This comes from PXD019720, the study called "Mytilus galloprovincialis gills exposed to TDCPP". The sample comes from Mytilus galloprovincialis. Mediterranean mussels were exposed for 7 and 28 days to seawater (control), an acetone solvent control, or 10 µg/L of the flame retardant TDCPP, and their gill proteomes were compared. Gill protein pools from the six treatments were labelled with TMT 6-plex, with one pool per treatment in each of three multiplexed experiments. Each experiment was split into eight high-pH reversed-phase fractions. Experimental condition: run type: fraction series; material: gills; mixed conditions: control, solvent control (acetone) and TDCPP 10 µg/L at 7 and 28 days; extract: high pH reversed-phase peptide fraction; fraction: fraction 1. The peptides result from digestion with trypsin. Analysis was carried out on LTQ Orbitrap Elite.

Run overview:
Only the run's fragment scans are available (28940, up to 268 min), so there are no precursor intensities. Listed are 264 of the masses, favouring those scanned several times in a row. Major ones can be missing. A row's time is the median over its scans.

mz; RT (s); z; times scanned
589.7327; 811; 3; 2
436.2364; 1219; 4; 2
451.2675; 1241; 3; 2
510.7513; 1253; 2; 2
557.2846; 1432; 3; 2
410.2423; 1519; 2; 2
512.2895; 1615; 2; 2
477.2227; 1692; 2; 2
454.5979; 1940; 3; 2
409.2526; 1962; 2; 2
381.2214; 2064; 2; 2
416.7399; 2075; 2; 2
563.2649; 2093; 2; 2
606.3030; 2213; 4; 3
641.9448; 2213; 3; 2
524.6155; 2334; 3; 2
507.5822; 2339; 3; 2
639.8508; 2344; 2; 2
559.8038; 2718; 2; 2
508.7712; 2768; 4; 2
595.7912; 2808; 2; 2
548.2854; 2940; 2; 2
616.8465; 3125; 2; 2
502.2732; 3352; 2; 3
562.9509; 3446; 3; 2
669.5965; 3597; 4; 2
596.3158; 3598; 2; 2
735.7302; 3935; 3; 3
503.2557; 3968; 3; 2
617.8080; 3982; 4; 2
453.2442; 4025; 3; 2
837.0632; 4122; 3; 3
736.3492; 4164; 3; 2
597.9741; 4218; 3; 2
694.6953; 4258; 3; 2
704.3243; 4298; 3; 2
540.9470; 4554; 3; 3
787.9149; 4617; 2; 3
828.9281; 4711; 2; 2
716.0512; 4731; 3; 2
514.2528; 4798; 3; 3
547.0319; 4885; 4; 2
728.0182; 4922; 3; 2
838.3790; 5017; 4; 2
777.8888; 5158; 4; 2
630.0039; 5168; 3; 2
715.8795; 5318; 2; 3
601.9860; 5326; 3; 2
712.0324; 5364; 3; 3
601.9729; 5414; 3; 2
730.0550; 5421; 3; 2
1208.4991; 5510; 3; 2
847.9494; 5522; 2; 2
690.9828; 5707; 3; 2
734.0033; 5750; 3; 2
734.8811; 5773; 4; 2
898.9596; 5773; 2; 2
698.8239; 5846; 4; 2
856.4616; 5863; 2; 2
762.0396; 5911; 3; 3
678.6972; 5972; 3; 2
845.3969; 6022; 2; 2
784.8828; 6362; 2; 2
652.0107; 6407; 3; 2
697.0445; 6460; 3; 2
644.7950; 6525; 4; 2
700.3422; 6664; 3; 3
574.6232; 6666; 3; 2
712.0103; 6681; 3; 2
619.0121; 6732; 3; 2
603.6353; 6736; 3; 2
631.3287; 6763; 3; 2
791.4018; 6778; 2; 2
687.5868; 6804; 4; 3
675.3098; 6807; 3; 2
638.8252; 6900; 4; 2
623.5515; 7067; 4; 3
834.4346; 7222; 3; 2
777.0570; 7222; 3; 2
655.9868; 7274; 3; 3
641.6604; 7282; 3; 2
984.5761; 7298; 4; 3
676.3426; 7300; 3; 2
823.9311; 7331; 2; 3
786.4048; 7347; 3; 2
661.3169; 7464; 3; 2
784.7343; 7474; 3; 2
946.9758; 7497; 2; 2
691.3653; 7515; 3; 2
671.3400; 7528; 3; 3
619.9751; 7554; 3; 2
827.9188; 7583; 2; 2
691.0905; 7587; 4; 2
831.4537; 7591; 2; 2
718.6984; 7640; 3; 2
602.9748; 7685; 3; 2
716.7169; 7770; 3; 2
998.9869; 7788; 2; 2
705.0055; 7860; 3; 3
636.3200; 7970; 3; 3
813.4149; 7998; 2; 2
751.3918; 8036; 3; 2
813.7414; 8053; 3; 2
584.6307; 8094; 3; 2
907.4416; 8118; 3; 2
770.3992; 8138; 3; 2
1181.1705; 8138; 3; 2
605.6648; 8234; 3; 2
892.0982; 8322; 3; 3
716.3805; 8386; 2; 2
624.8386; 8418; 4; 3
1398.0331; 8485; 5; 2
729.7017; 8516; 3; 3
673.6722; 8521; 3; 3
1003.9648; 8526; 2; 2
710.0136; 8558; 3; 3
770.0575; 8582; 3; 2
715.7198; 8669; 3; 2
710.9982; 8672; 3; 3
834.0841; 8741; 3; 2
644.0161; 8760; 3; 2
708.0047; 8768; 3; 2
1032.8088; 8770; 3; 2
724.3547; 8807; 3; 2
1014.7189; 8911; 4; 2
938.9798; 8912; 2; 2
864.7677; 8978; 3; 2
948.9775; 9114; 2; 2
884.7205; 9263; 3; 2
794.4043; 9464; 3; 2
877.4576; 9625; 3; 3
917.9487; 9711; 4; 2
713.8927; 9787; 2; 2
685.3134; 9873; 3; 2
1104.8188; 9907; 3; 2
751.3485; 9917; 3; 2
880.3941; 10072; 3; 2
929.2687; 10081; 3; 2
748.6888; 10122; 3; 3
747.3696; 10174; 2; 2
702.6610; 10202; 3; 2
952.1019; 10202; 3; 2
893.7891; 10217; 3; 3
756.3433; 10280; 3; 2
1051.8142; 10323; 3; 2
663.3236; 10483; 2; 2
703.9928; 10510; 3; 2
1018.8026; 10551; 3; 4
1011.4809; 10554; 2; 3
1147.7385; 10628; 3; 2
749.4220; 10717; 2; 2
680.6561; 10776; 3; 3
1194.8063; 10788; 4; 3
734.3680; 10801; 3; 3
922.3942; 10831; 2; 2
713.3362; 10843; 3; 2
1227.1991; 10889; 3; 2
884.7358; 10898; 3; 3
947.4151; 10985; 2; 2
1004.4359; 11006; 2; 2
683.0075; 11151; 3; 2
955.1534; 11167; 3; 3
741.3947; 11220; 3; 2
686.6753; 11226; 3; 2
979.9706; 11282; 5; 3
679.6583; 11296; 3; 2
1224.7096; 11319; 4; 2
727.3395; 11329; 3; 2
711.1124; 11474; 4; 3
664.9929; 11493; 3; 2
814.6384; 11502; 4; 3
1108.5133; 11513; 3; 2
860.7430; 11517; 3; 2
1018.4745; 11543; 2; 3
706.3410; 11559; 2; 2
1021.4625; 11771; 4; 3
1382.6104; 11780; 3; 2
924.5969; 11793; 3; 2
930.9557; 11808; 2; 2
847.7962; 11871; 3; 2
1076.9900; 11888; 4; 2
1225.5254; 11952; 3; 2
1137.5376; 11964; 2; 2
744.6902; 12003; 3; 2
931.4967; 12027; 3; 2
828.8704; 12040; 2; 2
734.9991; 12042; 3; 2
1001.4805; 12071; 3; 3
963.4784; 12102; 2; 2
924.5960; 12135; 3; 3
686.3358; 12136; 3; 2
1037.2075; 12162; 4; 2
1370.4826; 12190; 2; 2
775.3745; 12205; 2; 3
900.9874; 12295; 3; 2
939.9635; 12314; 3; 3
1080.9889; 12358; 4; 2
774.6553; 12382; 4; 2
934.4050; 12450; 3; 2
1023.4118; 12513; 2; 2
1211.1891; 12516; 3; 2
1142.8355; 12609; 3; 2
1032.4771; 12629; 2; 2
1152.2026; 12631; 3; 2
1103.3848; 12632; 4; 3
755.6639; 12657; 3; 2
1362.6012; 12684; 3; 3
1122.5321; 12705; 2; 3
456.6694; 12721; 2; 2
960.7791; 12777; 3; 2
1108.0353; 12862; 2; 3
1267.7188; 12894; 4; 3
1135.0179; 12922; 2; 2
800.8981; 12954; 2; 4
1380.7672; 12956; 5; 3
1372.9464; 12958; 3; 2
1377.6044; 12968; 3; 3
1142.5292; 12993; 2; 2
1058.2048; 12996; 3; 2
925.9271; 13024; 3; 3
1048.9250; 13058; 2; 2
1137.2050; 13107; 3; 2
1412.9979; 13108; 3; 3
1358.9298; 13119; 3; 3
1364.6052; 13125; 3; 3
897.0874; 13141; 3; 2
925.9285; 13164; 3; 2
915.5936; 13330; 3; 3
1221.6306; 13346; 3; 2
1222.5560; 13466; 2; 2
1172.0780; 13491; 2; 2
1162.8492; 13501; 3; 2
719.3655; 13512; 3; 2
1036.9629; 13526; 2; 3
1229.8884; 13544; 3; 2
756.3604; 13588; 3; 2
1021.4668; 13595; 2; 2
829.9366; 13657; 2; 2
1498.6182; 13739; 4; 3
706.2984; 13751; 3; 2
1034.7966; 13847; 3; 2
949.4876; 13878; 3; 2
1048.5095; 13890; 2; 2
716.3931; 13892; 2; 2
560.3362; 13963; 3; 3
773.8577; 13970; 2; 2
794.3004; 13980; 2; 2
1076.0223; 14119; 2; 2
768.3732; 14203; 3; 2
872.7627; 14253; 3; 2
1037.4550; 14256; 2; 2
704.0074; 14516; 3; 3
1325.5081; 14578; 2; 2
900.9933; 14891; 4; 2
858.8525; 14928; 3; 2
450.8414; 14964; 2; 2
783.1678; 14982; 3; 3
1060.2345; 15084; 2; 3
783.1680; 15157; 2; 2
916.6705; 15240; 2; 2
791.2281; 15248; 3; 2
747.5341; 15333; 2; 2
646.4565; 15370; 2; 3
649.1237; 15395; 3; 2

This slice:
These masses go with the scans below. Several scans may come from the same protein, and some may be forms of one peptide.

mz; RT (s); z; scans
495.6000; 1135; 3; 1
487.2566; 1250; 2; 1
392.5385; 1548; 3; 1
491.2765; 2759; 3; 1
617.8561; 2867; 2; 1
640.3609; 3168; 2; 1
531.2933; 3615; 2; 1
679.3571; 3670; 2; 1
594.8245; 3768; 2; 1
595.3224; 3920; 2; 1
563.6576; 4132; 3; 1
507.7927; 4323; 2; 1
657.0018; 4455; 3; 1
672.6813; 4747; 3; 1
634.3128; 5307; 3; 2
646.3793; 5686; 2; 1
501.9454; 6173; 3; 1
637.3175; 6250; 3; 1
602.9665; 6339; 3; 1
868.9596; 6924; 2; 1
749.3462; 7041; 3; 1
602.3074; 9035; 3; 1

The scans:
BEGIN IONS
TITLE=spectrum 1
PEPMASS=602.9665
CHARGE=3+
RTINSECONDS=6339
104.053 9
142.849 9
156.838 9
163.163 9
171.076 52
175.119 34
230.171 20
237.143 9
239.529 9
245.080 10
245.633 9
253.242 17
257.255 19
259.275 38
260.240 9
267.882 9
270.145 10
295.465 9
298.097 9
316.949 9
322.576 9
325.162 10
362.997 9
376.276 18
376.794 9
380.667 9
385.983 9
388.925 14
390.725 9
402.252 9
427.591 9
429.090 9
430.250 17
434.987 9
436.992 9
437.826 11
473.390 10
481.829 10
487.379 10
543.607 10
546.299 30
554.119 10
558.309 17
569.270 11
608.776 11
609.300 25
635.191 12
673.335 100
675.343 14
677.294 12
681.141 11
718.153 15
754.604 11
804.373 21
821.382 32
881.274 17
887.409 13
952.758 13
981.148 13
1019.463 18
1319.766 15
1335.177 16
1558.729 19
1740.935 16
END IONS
Plausible peptides:
#1 (+229.16)-AEQDMTNLEGTVNR, 0.99
Protein: Leucine-rich repeat flightless-interacting protein 2 (MGAL_10B093746, A0A8B6DWI0)
Assignments: Imm-M = 104.053, y1 = 175.119, tag ion = 230.171, a2 = 402.252, b2 = 430.250, y5 = 546.299, b3 = 558.309, b4 = 673.335, y6 = 675.343, b5 = 804.373, b6-H2O = 887.409, b7 = 1019.463

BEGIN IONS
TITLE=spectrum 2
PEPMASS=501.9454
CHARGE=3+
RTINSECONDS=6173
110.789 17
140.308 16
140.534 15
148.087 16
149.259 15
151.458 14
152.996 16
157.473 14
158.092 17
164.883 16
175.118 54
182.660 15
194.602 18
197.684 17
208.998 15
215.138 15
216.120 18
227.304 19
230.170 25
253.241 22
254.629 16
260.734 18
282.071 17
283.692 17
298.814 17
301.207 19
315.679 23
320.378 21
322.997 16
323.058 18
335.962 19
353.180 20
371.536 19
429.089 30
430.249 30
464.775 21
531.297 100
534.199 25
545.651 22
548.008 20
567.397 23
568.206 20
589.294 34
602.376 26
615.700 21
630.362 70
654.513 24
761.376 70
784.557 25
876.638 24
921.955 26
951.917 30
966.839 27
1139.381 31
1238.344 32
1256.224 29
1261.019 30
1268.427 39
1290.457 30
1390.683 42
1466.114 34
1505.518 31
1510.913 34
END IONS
Plausible peptides:
#1 (+229.16)-AETVITADEGIR, 0.99
Protein: Acetyl-coenzyme A synthetase (MGAL_10B012949, A0A8B6CTX1)
Assignments: y1-NH3 = 158.092, y1 = 175.118, tag ion = 230.170, b1 = 301.207, b2 = 430.249, b3 = 531.297, y5 = 589.294, b4 = 630.362, y7 = 761.376

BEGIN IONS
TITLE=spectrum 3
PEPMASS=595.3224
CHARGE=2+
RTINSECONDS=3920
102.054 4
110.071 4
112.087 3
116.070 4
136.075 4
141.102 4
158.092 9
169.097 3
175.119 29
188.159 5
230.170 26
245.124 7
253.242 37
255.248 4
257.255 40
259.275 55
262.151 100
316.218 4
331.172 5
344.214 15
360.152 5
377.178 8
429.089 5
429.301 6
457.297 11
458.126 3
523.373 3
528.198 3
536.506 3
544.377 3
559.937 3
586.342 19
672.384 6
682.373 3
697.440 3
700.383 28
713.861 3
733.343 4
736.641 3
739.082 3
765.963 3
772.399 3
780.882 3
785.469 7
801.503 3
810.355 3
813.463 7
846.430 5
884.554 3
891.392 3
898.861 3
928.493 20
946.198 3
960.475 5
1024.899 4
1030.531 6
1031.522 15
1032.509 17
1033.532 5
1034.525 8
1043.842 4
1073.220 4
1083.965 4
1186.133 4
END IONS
Plausible peptides:
#1 (+229.16)-NIENIN(+0.98)SR, 0.99
Protein: Large ribosomal subunit protein eL30 (MGAL_10B079550, A0A8B6BUM1)
Assignments: Imm-E = 102.054, Imm-R-NH3 = 112.087, y1-NH3 = 158.092, y1 = 175.119, tag ion = 230.170, y2-NH3 = 245.124, y2 = 262.151, a1 = 316.218, b1 = 344.214, y3-NH3 = 360.152, y3 = 377.178, a2 = 429.301, b2 = 457.297, b3 = 586.342, a4 = 672.384, b4-H2O = 682.373, b4 = 700.383, y6 = 733.343, a5 = 785.469, b5 = 813.463, y7 = 846.430, b6 = 928.493

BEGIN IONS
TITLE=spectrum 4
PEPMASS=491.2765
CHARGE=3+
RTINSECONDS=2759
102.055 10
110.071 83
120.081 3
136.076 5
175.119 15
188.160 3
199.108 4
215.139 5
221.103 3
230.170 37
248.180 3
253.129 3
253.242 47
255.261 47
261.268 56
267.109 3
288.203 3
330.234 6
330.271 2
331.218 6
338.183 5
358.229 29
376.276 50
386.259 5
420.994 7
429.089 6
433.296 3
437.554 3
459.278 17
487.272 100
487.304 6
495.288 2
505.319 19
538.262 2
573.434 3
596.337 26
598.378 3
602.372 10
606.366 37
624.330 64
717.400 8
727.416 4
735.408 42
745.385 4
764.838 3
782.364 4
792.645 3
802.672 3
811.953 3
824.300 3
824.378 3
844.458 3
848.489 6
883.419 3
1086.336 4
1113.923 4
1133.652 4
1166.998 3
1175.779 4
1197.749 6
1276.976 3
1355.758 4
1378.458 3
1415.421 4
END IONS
Plausible peptides:
#1 (+229.16)-QEHLETEK(+229.16), 0.99
Protein: Kinesin-like protein (MGAL_10B045046, A0A8B6GL53)
Assignments: Imm-E = 102.055, Imm-H = 110.071, tag ion = 230.170, internal EH = 267.109, a1 = 330.234, b1 = 358.229, y1 = 376.276, a2 = 459.278, b2 = 487.272, y2-H2O = 487.304, y2 = 505.319, a3 = 596.337, y3 = 606.366, b3 = 624.330, y4-H2O = 717.400, y4 = 735.408, y5 = 848.489

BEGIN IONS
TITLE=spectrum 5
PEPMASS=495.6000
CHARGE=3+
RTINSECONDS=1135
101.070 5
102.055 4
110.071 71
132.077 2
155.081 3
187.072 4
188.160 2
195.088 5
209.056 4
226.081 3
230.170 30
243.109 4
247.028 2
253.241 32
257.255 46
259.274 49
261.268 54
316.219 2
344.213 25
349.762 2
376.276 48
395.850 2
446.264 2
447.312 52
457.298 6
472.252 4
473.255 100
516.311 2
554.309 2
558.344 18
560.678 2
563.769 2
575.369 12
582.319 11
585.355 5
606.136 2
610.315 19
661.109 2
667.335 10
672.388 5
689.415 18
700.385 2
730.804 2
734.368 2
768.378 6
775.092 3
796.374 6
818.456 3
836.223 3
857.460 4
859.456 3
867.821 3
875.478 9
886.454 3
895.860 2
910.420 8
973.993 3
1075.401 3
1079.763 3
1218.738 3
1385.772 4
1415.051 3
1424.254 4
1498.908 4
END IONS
Plausible peptides:
#1 (+229.16)-NEHGENQAK(+229.16), 0.99
Protein: Ig-like domain-containing protein (MGAL_10B033391, A0A8B6F4R8)
Assignments: Imm-Q = 101.070, Imm-E = 102.055, Imm-H = 110.071, internal GE = 187.072, internal HG = 195.088, tag ion = 230.170, internal NQ = 243.109, a1 = 316.219, b1 = 344.213, y1 = 376.276, y2 = 447.312, b2 = 473.255, y3-NH3 = 558.344, y3 = 575.369, a3 = 582.319, b3 = 610.315, b4 = 667.335, y4-NH3 = 672.388, y4 = 689.415, a5 = 768.378, b5 = 796.374, y5 = 818.456, y6-H2O = 857.460, y6 = 875.478, b6 = 910.420

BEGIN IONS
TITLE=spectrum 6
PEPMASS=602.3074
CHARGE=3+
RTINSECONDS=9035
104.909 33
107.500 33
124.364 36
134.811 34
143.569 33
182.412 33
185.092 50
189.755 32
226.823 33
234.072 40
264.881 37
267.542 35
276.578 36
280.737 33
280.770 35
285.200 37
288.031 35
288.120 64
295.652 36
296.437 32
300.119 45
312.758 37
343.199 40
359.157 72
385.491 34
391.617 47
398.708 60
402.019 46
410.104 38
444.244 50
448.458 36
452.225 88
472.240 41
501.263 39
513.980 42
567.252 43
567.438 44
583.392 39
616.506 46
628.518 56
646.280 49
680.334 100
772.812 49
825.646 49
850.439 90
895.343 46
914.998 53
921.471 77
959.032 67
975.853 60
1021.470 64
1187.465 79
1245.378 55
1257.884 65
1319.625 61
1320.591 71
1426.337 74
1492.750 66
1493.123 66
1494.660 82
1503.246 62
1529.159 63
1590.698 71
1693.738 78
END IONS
Plausible peptides:
#1 TGEALIPSDAGILDNYR, 0.99
Protein: T-complex protein 1 subunit zeta (MGAL_10B007667, A0A8B6F9J1)
Assignments: b3 = 288.120, b4 = 359.157, a5 = 444.244, y3 = 452.225, b5 = 472.240, y4 = 567.252, y5 = 680.334, y7 = 850.439, y8 = 921.471

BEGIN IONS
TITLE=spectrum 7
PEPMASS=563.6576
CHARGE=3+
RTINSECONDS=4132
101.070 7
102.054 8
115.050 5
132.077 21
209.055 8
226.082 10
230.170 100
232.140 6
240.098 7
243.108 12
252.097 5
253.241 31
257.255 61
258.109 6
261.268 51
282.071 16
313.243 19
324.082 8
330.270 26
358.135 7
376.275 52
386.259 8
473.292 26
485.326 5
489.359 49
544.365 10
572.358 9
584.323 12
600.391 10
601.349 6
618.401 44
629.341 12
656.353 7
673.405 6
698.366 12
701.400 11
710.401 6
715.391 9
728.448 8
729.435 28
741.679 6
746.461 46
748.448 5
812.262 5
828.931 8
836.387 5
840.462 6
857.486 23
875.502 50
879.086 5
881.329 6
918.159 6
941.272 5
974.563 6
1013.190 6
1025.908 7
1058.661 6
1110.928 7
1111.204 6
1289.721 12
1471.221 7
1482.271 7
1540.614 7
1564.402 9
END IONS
Plausible peptides:
#1 NQDK(+229.16)VEQELK(+229.16), 0.99
Protein: Mesencephalic astrocyte-derived neurotrophic factor homolog (MGAL_10B080209, A0A8B6DAP3)
Assignments: Imm-Q = 101.070, Imm-E = 102.054, b2-NH3 = 226.082, tag ion = 230.170, b2 = 243.108, b3 = 358.135, y1 = 376.275, y2 = 489.359, internal DK(+229.16)V = 572.358, y3-H2O = 600.391, internal QDK(+229.16) = 601.349, y3 = 618.401, b4-NH3 = 698.366, internal DK(+229.16)VE = 701.400, b4 = 715.391, y4-H2O = 728.448, y4-NH3 = 729.435, y4 = 746.461, y5-H2O = 857.486, y5 = 875.502, y6 = 974.563

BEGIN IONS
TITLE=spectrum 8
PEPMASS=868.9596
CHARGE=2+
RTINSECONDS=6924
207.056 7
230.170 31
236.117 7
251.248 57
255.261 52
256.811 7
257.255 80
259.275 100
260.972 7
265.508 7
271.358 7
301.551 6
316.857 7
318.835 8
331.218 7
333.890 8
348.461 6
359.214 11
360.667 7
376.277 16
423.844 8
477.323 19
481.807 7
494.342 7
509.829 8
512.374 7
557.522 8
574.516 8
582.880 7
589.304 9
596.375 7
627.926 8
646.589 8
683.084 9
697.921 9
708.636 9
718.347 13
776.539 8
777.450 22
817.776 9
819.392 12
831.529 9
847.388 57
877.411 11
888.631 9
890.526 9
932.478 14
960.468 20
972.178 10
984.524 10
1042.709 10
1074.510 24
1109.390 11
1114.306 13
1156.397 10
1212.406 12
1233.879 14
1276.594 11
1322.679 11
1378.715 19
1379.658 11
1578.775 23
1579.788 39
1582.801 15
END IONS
Plausible peptides:
#1 (+229.16)-ETEEEINWTK(+229.16), 0.99
Protein: Uncharacterized protein (MGAL_10B083560, A0A8B6CHE2)
Assignments: tag ion = 230.170, a1 = 331.218, b1 = 359.214, y1 = 376.277, y2 = 477.323, b3 = 589.304, b4 = 718.347, y4 = 777.450, a5 = 819.392, b5 = 847.388, y5 = 890.526, a6 = 932.478, b6 = 960.468, b7 = 1074.510, y9 = 1378.715

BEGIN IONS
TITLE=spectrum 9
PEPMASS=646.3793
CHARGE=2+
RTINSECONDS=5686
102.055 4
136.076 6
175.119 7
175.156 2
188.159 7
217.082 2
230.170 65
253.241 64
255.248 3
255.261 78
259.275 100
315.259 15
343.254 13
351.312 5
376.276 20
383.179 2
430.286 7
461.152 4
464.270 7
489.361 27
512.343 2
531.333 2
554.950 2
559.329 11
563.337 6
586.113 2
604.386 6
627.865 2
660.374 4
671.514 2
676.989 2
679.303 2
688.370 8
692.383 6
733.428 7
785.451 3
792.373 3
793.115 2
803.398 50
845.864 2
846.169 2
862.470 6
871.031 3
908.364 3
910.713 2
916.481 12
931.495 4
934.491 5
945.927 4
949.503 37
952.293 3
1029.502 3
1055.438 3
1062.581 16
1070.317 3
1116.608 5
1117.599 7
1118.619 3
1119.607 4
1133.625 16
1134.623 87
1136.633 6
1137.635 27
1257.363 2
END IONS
Plausible peptides:
#1 (+229.16)-ISEEDIK(+229.16), 0.90
#2 (+229.16)-LSEEDLK(+229.16), 0.05
The sequence fits with Ile and with Leu.
Protein: Uncharacterized protein (MGAL_10B042003, A0A8B6BYF3)
Assignments (best match): Imm-E = 102.055, tag ion = 230.170, a1 = 315.259, b1 = 343.254, y1 = 376.276, b2 = 430.286, internal SEED = 461.152, y2 = 489.361, a3 = 531.333, b3 = 559.329, y3 = 604.386, a4 = 660.374, b4 = 688.370, y4 = 733.428, b5 = 803.398, y5 = 862.470, b6 = 916.481, y6-H2O = 931.495, y6 = 949.503

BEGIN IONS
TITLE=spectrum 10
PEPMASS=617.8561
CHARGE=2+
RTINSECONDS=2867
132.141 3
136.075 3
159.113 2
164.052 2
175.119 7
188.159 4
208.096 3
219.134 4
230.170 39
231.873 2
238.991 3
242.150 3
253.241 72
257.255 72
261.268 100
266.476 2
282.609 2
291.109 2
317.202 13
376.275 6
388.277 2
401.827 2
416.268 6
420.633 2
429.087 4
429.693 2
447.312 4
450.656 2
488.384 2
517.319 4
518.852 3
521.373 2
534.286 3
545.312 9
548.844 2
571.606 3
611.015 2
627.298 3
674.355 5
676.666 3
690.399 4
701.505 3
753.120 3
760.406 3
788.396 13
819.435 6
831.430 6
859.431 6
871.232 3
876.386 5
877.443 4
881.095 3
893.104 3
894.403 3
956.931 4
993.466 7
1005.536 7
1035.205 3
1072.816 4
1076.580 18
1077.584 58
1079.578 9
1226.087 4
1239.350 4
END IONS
Plausible peptides:
#1 (+229.16)-SVEENAK(+229.16), 0.80
Protein: Uncharacterized protein (MGAL_10B083560, A0A8B6CHE2), if the peptide is right
Assignments: tag ion = 230.170, b1 = 317.202, y1 = 376.275, a2 = 388.277, b2 = 416.268, y2 = 447.312, a3 = 517.319, b3 = 545.312, b4 = 674.355, y4 = 690.399, a5 = 760.406, b5 = 788.396, y5 = 819.435, b6 = 859.431

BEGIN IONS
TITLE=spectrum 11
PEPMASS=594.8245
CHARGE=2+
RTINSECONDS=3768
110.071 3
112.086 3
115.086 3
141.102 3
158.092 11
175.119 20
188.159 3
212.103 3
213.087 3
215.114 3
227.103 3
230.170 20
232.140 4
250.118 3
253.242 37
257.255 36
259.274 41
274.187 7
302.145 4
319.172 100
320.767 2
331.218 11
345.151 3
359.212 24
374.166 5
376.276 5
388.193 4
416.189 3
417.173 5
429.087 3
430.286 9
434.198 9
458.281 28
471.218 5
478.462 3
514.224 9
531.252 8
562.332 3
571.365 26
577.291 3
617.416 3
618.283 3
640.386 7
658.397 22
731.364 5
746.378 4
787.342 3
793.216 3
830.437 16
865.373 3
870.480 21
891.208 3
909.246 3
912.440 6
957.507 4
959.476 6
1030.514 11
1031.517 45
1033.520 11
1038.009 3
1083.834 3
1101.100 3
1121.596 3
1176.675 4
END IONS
Plausible peptides:
#1 (+229.16)-EVISPN(+0.98)SGR, 0.99
Protein: EF-hand domain-containing family member C2 (MGAL_10B086786, A0A8B6FB46)
Assignments: Imm-R-NH3 = 112.086, y1-NH3 = 158.092, y1 = 175.119, internal PN(+0.98) = 213.087, y2-NH3 = 215.114, tag ion = 230.170, y2 = 232.140, y3-NH3 = 302.145, y3 = 319.172, a1 = 331.218, b1 = 359.212, y4-H2O = 416.189, y4-NH3 = 417.173, a2 = 430.286, y4 = 434.198, b2 = 458.281, y5-NH3 = 514.224, y5 = 531.252, b3 = 571.365, y6 = 618.283, b4-H2O = 640.386, b4 = 658.397, y7 = 731.364, y8 = 830.437, b6 = 870.480, b7 = 957.507

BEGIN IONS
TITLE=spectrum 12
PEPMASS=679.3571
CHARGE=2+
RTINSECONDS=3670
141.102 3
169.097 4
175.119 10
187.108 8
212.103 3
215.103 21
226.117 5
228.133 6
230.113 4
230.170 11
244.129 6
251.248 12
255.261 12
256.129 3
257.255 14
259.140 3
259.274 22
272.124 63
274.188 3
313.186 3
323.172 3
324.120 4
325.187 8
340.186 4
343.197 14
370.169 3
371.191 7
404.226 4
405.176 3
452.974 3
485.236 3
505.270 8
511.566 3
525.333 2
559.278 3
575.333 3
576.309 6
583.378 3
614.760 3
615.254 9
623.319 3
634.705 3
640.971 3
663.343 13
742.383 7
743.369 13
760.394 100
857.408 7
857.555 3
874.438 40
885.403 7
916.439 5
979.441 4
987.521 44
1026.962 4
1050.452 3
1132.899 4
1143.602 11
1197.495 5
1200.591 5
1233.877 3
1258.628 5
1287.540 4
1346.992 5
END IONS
Plausible peptides:
#1 VDGVLNPSATQTR, 0.99
Protein: Heparan sulfate proteoglycan 2 (Perlecan) (MGAL_10B066868, A0A8B6E7A6)
Assignments: y1 = 175.119, a2 = 187.108, internal NP = 212.103, b2 = 215.103, internal LN = 228.133, internal TQ = 230.113, a3 = 244.129, internal PSA = 256.129, y2-NH3 = 259.140, b3 = 272.124, y6-H2O^2 = 323.172, internal LNP = 325.187, a4 = 343.197, internal NPSA = 370.169, b4 = 371.191, y3 = 404.226, internal PSATQ = 485.236, y4 = 505.270, y5-NH3 = 559.278, y5 = 576.309, y6 = 663.343, y7-H2O = 742.383, y7-NH3 = 743.369, y7 = 760.394, y8-NH3 = 857.408, y8 = 874.438, y9 = 987.521, y11 = 1143.602, y12 = 1258.628

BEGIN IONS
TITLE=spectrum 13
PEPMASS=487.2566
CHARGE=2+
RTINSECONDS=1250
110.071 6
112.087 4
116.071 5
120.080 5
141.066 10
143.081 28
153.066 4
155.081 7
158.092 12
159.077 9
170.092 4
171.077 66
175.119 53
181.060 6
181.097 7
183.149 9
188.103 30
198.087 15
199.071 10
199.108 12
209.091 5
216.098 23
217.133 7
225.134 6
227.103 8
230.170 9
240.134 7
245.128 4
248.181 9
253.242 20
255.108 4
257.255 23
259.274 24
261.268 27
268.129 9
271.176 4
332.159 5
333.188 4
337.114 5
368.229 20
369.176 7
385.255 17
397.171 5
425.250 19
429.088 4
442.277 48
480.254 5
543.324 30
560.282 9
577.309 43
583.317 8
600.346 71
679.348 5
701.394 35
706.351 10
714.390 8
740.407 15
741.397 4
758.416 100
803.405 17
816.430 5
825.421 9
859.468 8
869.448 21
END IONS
Plausible peptides:
#1 NTGTGTGPIR, 0.99
Protein: Heparan sulfate proteoglycan 2 (Perlecan) (MGAL_10B066868, A0A8B6E7A6)
Assignments: Imm-R-NH3 = 112.087, internal TG-H2O = 141.066, internal GP = 155.081, y1-NH3 = 158.092, internal TG = 159.077, y1 = 175.119, a2 = 188.103, b2-H2O = 198.087, b2-NH3 = 199.071, b2 = 216.098, b3-H2O = 255.108, y2-NH3 = 271.176, y3-NH3 = 368.229, y3 = 385.255, y4-NH3 = 425.250, y4 = 442.277, y5 = 543.324, y6-NH3 = 583.317, y6 = 600.346, y7 = 701.394, y8-H2O = 740.407, y8 = 758.416, y9 = 859.468

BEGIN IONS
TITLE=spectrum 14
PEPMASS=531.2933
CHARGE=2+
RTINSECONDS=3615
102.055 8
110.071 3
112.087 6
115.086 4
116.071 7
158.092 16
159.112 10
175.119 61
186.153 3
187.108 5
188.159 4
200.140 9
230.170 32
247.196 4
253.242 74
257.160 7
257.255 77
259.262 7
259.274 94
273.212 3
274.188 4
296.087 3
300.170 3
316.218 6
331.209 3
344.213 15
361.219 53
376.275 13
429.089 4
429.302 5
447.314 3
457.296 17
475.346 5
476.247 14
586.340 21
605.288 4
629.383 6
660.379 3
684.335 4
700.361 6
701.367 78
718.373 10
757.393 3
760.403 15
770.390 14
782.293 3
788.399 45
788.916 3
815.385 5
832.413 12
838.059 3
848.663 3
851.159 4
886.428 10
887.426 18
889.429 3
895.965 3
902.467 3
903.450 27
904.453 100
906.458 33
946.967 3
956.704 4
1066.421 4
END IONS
Plausible peptides:
#1 (+229.16)-NLEDSVR, 0.99
Protein: Arsenite methyltransferase (MGAL_10B025177, A0A8B6F131)
Assignments: Imm-E = 102.055, Imm-R-NH3 = 112.087, y1-NH3 = 158.092, y1 = 175.119, tag ion = 230.170, y2-NH3 = 257.160, y2 = 274.188, a1 = 316.218, b1 = 344.213, y3 = 361.219, a2 = 429.302, b2 = 457.296, y4 = 476.247, b3 = 586.340, y5 = 605.288, b4-NH3 = 684.335, y6-H2O = 700.361, b4 = 701.367, y6 = 718.373, a5 = 760.403, b5-H2O = 770.390, b5 = 788.399

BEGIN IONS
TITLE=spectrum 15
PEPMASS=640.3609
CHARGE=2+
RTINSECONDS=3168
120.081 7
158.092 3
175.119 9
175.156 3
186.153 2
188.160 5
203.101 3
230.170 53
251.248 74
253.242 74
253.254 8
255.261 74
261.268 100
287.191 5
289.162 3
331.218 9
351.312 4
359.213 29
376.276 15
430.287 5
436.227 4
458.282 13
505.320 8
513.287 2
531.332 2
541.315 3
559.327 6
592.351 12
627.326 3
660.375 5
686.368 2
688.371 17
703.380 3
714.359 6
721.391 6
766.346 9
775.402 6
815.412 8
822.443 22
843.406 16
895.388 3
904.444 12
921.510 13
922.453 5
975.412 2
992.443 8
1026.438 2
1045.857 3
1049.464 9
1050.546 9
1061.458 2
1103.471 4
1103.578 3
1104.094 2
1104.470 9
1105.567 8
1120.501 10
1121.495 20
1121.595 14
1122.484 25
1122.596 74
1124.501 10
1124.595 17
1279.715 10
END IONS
Plausible peptides:
#1 (+229.16)-EVTESEK(+229.16), 0.99
Protein: Pyruvate dehydrogenase E1 component subunit alpha (MGAL_10B090288, A0A8B6BVX9)
Assignments: tag ion = 230.170, a1 = 331.218, b1 = 359.213, y1 = 376.276, a2 = 430.287, b2 = 458.282, y2 = 505.320, a3 = 531.332, b3-H2O = 541.315, b3 = 559.327, y3 = 592.351, a4 = 660.375, b4 = 688.371, y4-H2O = 703.380, y4 = 721.391, b5 = 775.402, y5 = 822.443, b6 = 904.444, y6 = 921.510, precursor = 1279.715
Probably mixed in: (+229.16)-GPEGGSEFNR, charge 2, m/z 639.82; its peaks: y1 = 175.119, y2 = 289.162, y3 = 436.227, b3 = 513.287, b5 = 627.326, b6 = 714.359, y7 = 766.346, b7 = 843.406, y8 = 895.388, y9 = 992.443

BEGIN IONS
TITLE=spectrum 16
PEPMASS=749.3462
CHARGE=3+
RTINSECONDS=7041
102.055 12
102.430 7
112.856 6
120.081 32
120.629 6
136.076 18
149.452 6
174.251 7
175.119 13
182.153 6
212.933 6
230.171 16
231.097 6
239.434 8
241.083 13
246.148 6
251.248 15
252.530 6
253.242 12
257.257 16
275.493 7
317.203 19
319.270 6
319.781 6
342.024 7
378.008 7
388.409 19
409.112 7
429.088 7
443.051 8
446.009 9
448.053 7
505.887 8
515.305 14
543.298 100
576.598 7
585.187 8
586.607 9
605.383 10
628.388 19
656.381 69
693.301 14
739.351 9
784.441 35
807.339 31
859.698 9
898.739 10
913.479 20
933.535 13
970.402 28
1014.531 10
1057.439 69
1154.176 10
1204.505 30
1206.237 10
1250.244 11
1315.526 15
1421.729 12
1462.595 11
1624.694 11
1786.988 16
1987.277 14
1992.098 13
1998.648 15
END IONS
Plausible peptides:
#1 (+229.16)-SPELQEEFSYNC(+57.02)ETQR, 0.99
Protein: Arfaptin (MGAL_10B009913, A0A8B6EKJ7)
Assignments: Imm-E = 102.055, Imm-F = 120.081, Imm-Y = 136.076, y1 = 175.119, tag ion = 230.171, internal ET = 231.097, b1 = 317.203, a3 = 515.305, b3 = 543.298, a4 = 628.388, b4 = 656.381, y5 = 693.301, b5 = 784.441, y6 = 807.339, b6 = 913.479, y7 = 970.402, y8 = 1057.439, y9 = 1204.505, y10-H2O = 1315.526, y11 = 1462.595

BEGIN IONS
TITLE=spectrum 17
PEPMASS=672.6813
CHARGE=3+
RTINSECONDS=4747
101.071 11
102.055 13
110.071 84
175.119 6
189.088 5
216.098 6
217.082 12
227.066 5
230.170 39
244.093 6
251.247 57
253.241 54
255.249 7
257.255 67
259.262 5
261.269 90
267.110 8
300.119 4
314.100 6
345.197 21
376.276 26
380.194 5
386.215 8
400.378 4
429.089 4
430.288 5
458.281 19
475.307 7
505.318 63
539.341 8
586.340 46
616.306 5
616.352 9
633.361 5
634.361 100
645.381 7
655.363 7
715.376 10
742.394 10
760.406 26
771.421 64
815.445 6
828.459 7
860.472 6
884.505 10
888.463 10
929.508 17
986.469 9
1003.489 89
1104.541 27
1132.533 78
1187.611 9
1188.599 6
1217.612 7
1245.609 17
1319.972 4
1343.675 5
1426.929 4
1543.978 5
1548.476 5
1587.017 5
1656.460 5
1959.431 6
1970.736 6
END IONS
Plausible peptides:
#1 (+229.16)-DLQSSQDELHEEK(+229.16), 0.99
Protein: Leucine-rich repeat flightless-interacting protein 2 (MGAL_10B093746, A0A8B6DWI0)
Assignments: Imm-Q = 101.071, Imm-E = 102.055, Imm-H = 110.071, internal QS = 216.098, tag ion = 230.170, internal QD = 244.093, internal HE = 267.110, b1 = 345.197, y1 = 376.276, internal ELH = 380.194, y4^2 = 386.215, a2 = 430.288, b2 = 458.281, y2 = 505.318, b3 = 586.340, y3-H2O = 616.352, y3 = 634.361, b4-H2O = 655.363, b5-H2O = 742.394, b5 = 760.406, y4 = 771.421, a6 = 860.472, y5 = 884.505, b6 = 888.463, b7-NH3 = 986.469, b7 = 1003.489, a8 = 1104.541, b8 = 1132.533, b9 = 1245.609, y9 = 1343.675

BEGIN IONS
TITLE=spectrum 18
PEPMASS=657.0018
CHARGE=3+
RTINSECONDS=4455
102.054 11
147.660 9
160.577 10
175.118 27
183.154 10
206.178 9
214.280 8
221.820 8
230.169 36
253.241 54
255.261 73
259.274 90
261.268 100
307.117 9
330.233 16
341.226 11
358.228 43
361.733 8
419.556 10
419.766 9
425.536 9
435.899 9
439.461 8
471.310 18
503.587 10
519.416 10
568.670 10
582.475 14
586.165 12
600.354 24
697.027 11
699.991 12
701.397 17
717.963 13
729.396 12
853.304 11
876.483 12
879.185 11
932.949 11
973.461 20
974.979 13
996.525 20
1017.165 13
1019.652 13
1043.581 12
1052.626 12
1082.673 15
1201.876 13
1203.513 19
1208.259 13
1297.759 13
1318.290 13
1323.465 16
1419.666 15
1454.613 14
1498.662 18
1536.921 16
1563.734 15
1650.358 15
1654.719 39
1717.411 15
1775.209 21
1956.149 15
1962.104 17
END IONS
Plausible peptides:
#1 (+229.16)-QLEEEDDDAYK(+229.16)R, 0.99
Protein: Large ribosomal subunit protein uL18 (MGAL_10B016514, A0A8B6GGN9)
Assignments: Imm-E = 102.054, y1 = 175.118, tag ion = 230.169, a1 = 330.233, b1 = 358.228, b2 = 471.310, b3 = 600.354, a4 = 701.397, b4 = 729.396, b6 = 973.461, y6 = 996.525, b8 = 1203.513, y10 = 1498.662

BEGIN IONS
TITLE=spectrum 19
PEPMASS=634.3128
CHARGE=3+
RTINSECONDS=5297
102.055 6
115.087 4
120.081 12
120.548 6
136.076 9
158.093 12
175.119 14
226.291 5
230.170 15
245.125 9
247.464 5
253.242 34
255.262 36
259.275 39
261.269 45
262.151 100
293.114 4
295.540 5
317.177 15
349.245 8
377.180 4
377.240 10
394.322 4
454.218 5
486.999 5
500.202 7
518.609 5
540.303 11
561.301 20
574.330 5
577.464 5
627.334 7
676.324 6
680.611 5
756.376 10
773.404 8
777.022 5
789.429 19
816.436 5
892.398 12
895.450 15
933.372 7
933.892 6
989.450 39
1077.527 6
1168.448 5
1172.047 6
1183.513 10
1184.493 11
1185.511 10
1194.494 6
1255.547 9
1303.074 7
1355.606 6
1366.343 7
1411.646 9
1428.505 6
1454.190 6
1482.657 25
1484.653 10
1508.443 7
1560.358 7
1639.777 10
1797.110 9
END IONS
Plausible peptides:
#1 (+229.16)-FYSERPSEDAIDSR, 0.99
Protein: EF-hand domain-containing family member C2 (MGAL_10B086786, A0A8B6FB46)
Assignments: Imm-E = 102.055, Imm-F = 120.081, Imm-Y = 136.076, y1-NH3 = 158.093, y1 = 175.119, tag ion = 230.170, y2-NH3 = 245.125, y2 = 262.151, a1 = 349.245, y3 = 377.180, b1 = 377.240, internal PSEDA = 500.202, b2 = 540.303, y5 = 561.301, b3 = 627.334, y6 = 676.324, b4 = 756.376, y8 = 892.398, b5-NH3 = 895.450, y9 = 989.450, b12 = 1639.777

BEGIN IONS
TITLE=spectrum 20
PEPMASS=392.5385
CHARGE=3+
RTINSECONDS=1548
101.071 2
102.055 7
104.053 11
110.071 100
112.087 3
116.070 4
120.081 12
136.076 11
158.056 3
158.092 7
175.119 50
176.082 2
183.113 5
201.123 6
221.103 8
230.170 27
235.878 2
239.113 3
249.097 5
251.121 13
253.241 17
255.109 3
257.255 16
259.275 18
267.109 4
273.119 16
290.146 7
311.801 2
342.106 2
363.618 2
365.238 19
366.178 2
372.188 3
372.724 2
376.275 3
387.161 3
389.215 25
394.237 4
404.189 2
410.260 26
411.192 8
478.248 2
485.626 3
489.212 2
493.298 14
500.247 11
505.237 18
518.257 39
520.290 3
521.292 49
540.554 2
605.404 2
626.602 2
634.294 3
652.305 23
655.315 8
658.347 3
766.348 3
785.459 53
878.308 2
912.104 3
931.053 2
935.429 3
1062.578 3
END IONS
Plausible peptides:
#1 (+229.16)-YQHEVDR, 0.99
Protein: Kinesin-like protein (MGAL_10B045046, A0A8B6GL53)
Assignments: Imm-Q = 101.071, Imm-E = 102.055, Imm-H = 110.071, Imm-R-NH3 = 112.087, Imm-Y = 136.076, y1-NH3 = 158.092, y1 = 175.119, tag ion = 230.170, internal HE-CO = 239.113, internal HE-H2O = 249.097, y4-NH3^2 = 251.121, internal HE = 267.109, y2-NH3 = 273.119, y2 = 290.146, a1 = 365.238, internal HEV = 366.178, y3-NH3 = 372.188, y3 = 389.215, a2 = 493.298, y4-H2O = 500.247, y4 = 518.257, b2 = 521.292, y5 = 655.315, b3 = 658.347, y6-NH3 = 766.348

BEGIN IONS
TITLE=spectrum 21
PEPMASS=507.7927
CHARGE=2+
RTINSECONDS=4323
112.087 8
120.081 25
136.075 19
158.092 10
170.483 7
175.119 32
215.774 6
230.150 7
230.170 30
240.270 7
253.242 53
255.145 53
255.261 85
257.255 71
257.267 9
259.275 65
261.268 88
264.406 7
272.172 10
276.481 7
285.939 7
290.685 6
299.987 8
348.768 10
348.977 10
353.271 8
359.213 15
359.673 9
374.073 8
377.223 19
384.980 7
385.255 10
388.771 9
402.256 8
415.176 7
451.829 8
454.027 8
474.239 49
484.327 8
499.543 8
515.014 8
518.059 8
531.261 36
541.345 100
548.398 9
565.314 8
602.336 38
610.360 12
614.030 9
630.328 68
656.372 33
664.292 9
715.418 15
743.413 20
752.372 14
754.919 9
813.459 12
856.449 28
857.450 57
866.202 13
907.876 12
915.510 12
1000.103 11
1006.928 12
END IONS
Plausible peptides:
#1 (+229.16)-EN(+0.98)GVLPR, 0.99
Protein: Heparan sulfate proteoglycan 2 (Perlecan) (MGAL_10B066868, A0A8B6E7A6)
Assignments: Imm-R-NH3 = 112.087, y1-NH3 = 158.092, y1 = 175.119, tag ion = 230.170, y2-NH3 = 255.145, y2 = 272.172, b1 = 359.213, y3 = 385.255, b2 = 474.239, y4 = 484.327, b3 = 531.261, y5 = 541.345, a4 = 602.336, b4 = 630.328, y6 = 656.372, a5 = 715.418, b5 = 743.413

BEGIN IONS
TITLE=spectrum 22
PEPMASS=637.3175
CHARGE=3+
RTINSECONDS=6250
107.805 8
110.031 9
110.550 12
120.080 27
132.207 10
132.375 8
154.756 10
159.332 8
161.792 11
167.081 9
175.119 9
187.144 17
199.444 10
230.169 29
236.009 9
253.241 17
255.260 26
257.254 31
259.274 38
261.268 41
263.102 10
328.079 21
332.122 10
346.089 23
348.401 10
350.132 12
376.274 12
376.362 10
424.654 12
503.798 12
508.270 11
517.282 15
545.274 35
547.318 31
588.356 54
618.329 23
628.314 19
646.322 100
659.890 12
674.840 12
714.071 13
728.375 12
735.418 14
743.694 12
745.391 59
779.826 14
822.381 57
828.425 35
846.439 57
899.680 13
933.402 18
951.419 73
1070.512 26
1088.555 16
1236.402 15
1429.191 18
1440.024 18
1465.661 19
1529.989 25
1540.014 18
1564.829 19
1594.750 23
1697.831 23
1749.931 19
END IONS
Plausible peptides:
#1 (+229.16)-EGETVTIEC(+57.02)DTTGIR, 0.99
Protein: Heparan sulfate proteoglycan 2 (Perlecan) (MGAL_10B066868, A0A8B6E7A6)
Assignments: y1 = 175.119, tag ion = 230.169, a3 = 517.282, b3 = 545.274, y5 = 547.318, a4 = 618.329, b4-H2O = 628.314, b4 = 646.322, b5 = 745.391, y7 = 822.381, b6-H2O = 828.425, b6 = 846.439, y8-H2O = 933.402, y8 = 951.419, b8 = 1088.555

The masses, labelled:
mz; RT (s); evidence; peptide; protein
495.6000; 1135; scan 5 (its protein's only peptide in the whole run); (+229.16)-NEHGENQAK(+229.16); Ig-like domain-containing protein (A0A8B6F4R8) (rests on one peptide)
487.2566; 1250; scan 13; NTGTGTGPIR; Heparan sulfate proteoglycan 2 (Perlecan) (A0A8B6E7A6)
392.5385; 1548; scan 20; (+229.16)-YQHEVDR; Kinesin-like protein (A0A8B6GL53)
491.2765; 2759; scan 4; (+229.16)-QEHLETEK(+229.16); Kinesin-like protein (A0A8B6GL53)
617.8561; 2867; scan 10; (+229.16)-SVEENAK(+229.16) (uncertain); Uncharacterized protein (A0A8B6CHE2), if the peptide is right
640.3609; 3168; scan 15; (+229.16)-EVTESEK(+229.16); Pyruvate dehydrogenase E1 component subunit alpha (A0A8B6BVX9)
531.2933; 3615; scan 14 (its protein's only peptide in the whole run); (+229.16)-NLEDSVR; Arsenite methyltransferase (A0A8B6F131) (rests on one peptide)
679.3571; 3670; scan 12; VDGVLNPSATQTR; Heparan sulfate proteoglycan 2 (Perlecan) (A0A8B6E7A6)
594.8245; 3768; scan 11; (+229.16)-EVISPN(+0.98)SGR; EF-hand domain-containing family member C2 (A0A8B6FB46)
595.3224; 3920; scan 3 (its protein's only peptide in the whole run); (+229.16)-NIENIN(+0.98)SR; Large ribosomal subunit protein eL30 (A0A8B6BUM1) (rests on one peptide)
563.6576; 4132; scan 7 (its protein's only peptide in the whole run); NQDK(+229.16)VEQELK(+229.16); Mesencephalic astrocyte-derived neurotrophic factor homolog (A0A8B6DAP3) (rests on one peptide)
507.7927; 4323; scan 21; (+229.16)-EN(+0.98)GVLPR; Heparan sulfate proteoglycan 2 (Perlecan) (A0A8B6E7A6)
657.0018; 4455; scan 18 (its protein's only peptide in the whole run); (+229.16)-QLEEEDDDAYK(+229.16)R; Large ribosomal subunit protein uL18 (A0A8B6GGN9) (rests on one peptide)
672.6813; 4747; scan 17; (+229.16)-DLQSSQDELHEEK(+229.16); Leucine-rich repeat flightless-interacting protein 2 (A0A8B6DWI0)
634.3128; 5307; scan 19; (+229.16)-FYSERPSEDAIDSR; EF-hand domain-containing family member C2 (A0A8B6FB46)
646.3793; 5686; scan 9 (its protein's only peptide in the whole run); (+229.16)-ISEEDIK(+229.16); Uncharacterized protein (A0A8B6BYF3) (rests on one peptide)
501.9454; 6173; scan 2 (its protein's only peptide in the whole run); (+229.16)-AETVITADEGIR; Acetyl-coenzyme A synthetase (A0A8B6CTX1) (rests on one peptide)
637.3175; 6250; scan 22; (+229.16)-EGETVTIEC(+57.02)DTTGIR; Heparan sulfate proteoglycan 2 (Perlecan) (A0A8B6E7A6)
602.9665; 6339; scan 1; (+229.16)-AEQDMTNLEGTVNR; Leucine-rich repeat flightless-interacting protein 2 (A0A8B6DWI0)
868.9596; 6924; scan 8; (+229.16)-ETEEEINWTK(+229.16); Uncharacterized protein (A0A8B6CHE2)
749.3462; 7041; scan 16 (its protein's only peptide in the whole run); (+229.16)-SPELQEEFSYNC(+57.02)ETQR; Arfaptin (A0A8B6EKJ7) (rests on one peptide)
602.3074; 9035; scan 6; TGEALIPSDAGILDNYR; T-complex protein 1 subunit zeta (A0A8B6F9J1)

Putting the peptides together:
- Scans 1 and 17: 2 peptides of Leucine-rich repeat flightless-interacting protein 2 (MGAL_10B093746, A0A8B6DWI0). These scans cover residues 259-271 and 311-324 of its 391 residues.
- Scans 4 and 20: 2 peptides of Kinesin-like protein (MGAL_10B045046, A0A8B6GL53). These scans cover residues 224-231 and 906-912 of its 963 residues.
- Scans 11 and 19: 2 peptides of EF-hand domain-containing family member C2 (MGAL_10B086786, A0A8B6FB46). These scans cover residues 276-284 and 614-627 of its 757 residues.
- Scans 12, 13, 21 and 22: 4 peptides of Heparan sulfate proteoglycan 2 (Perlecan) (MGAL_10B066868, A0A8B6E7A6). These scans cover residues 548-562, 658-670, 746-752 and 797-806 of its 1704 residues.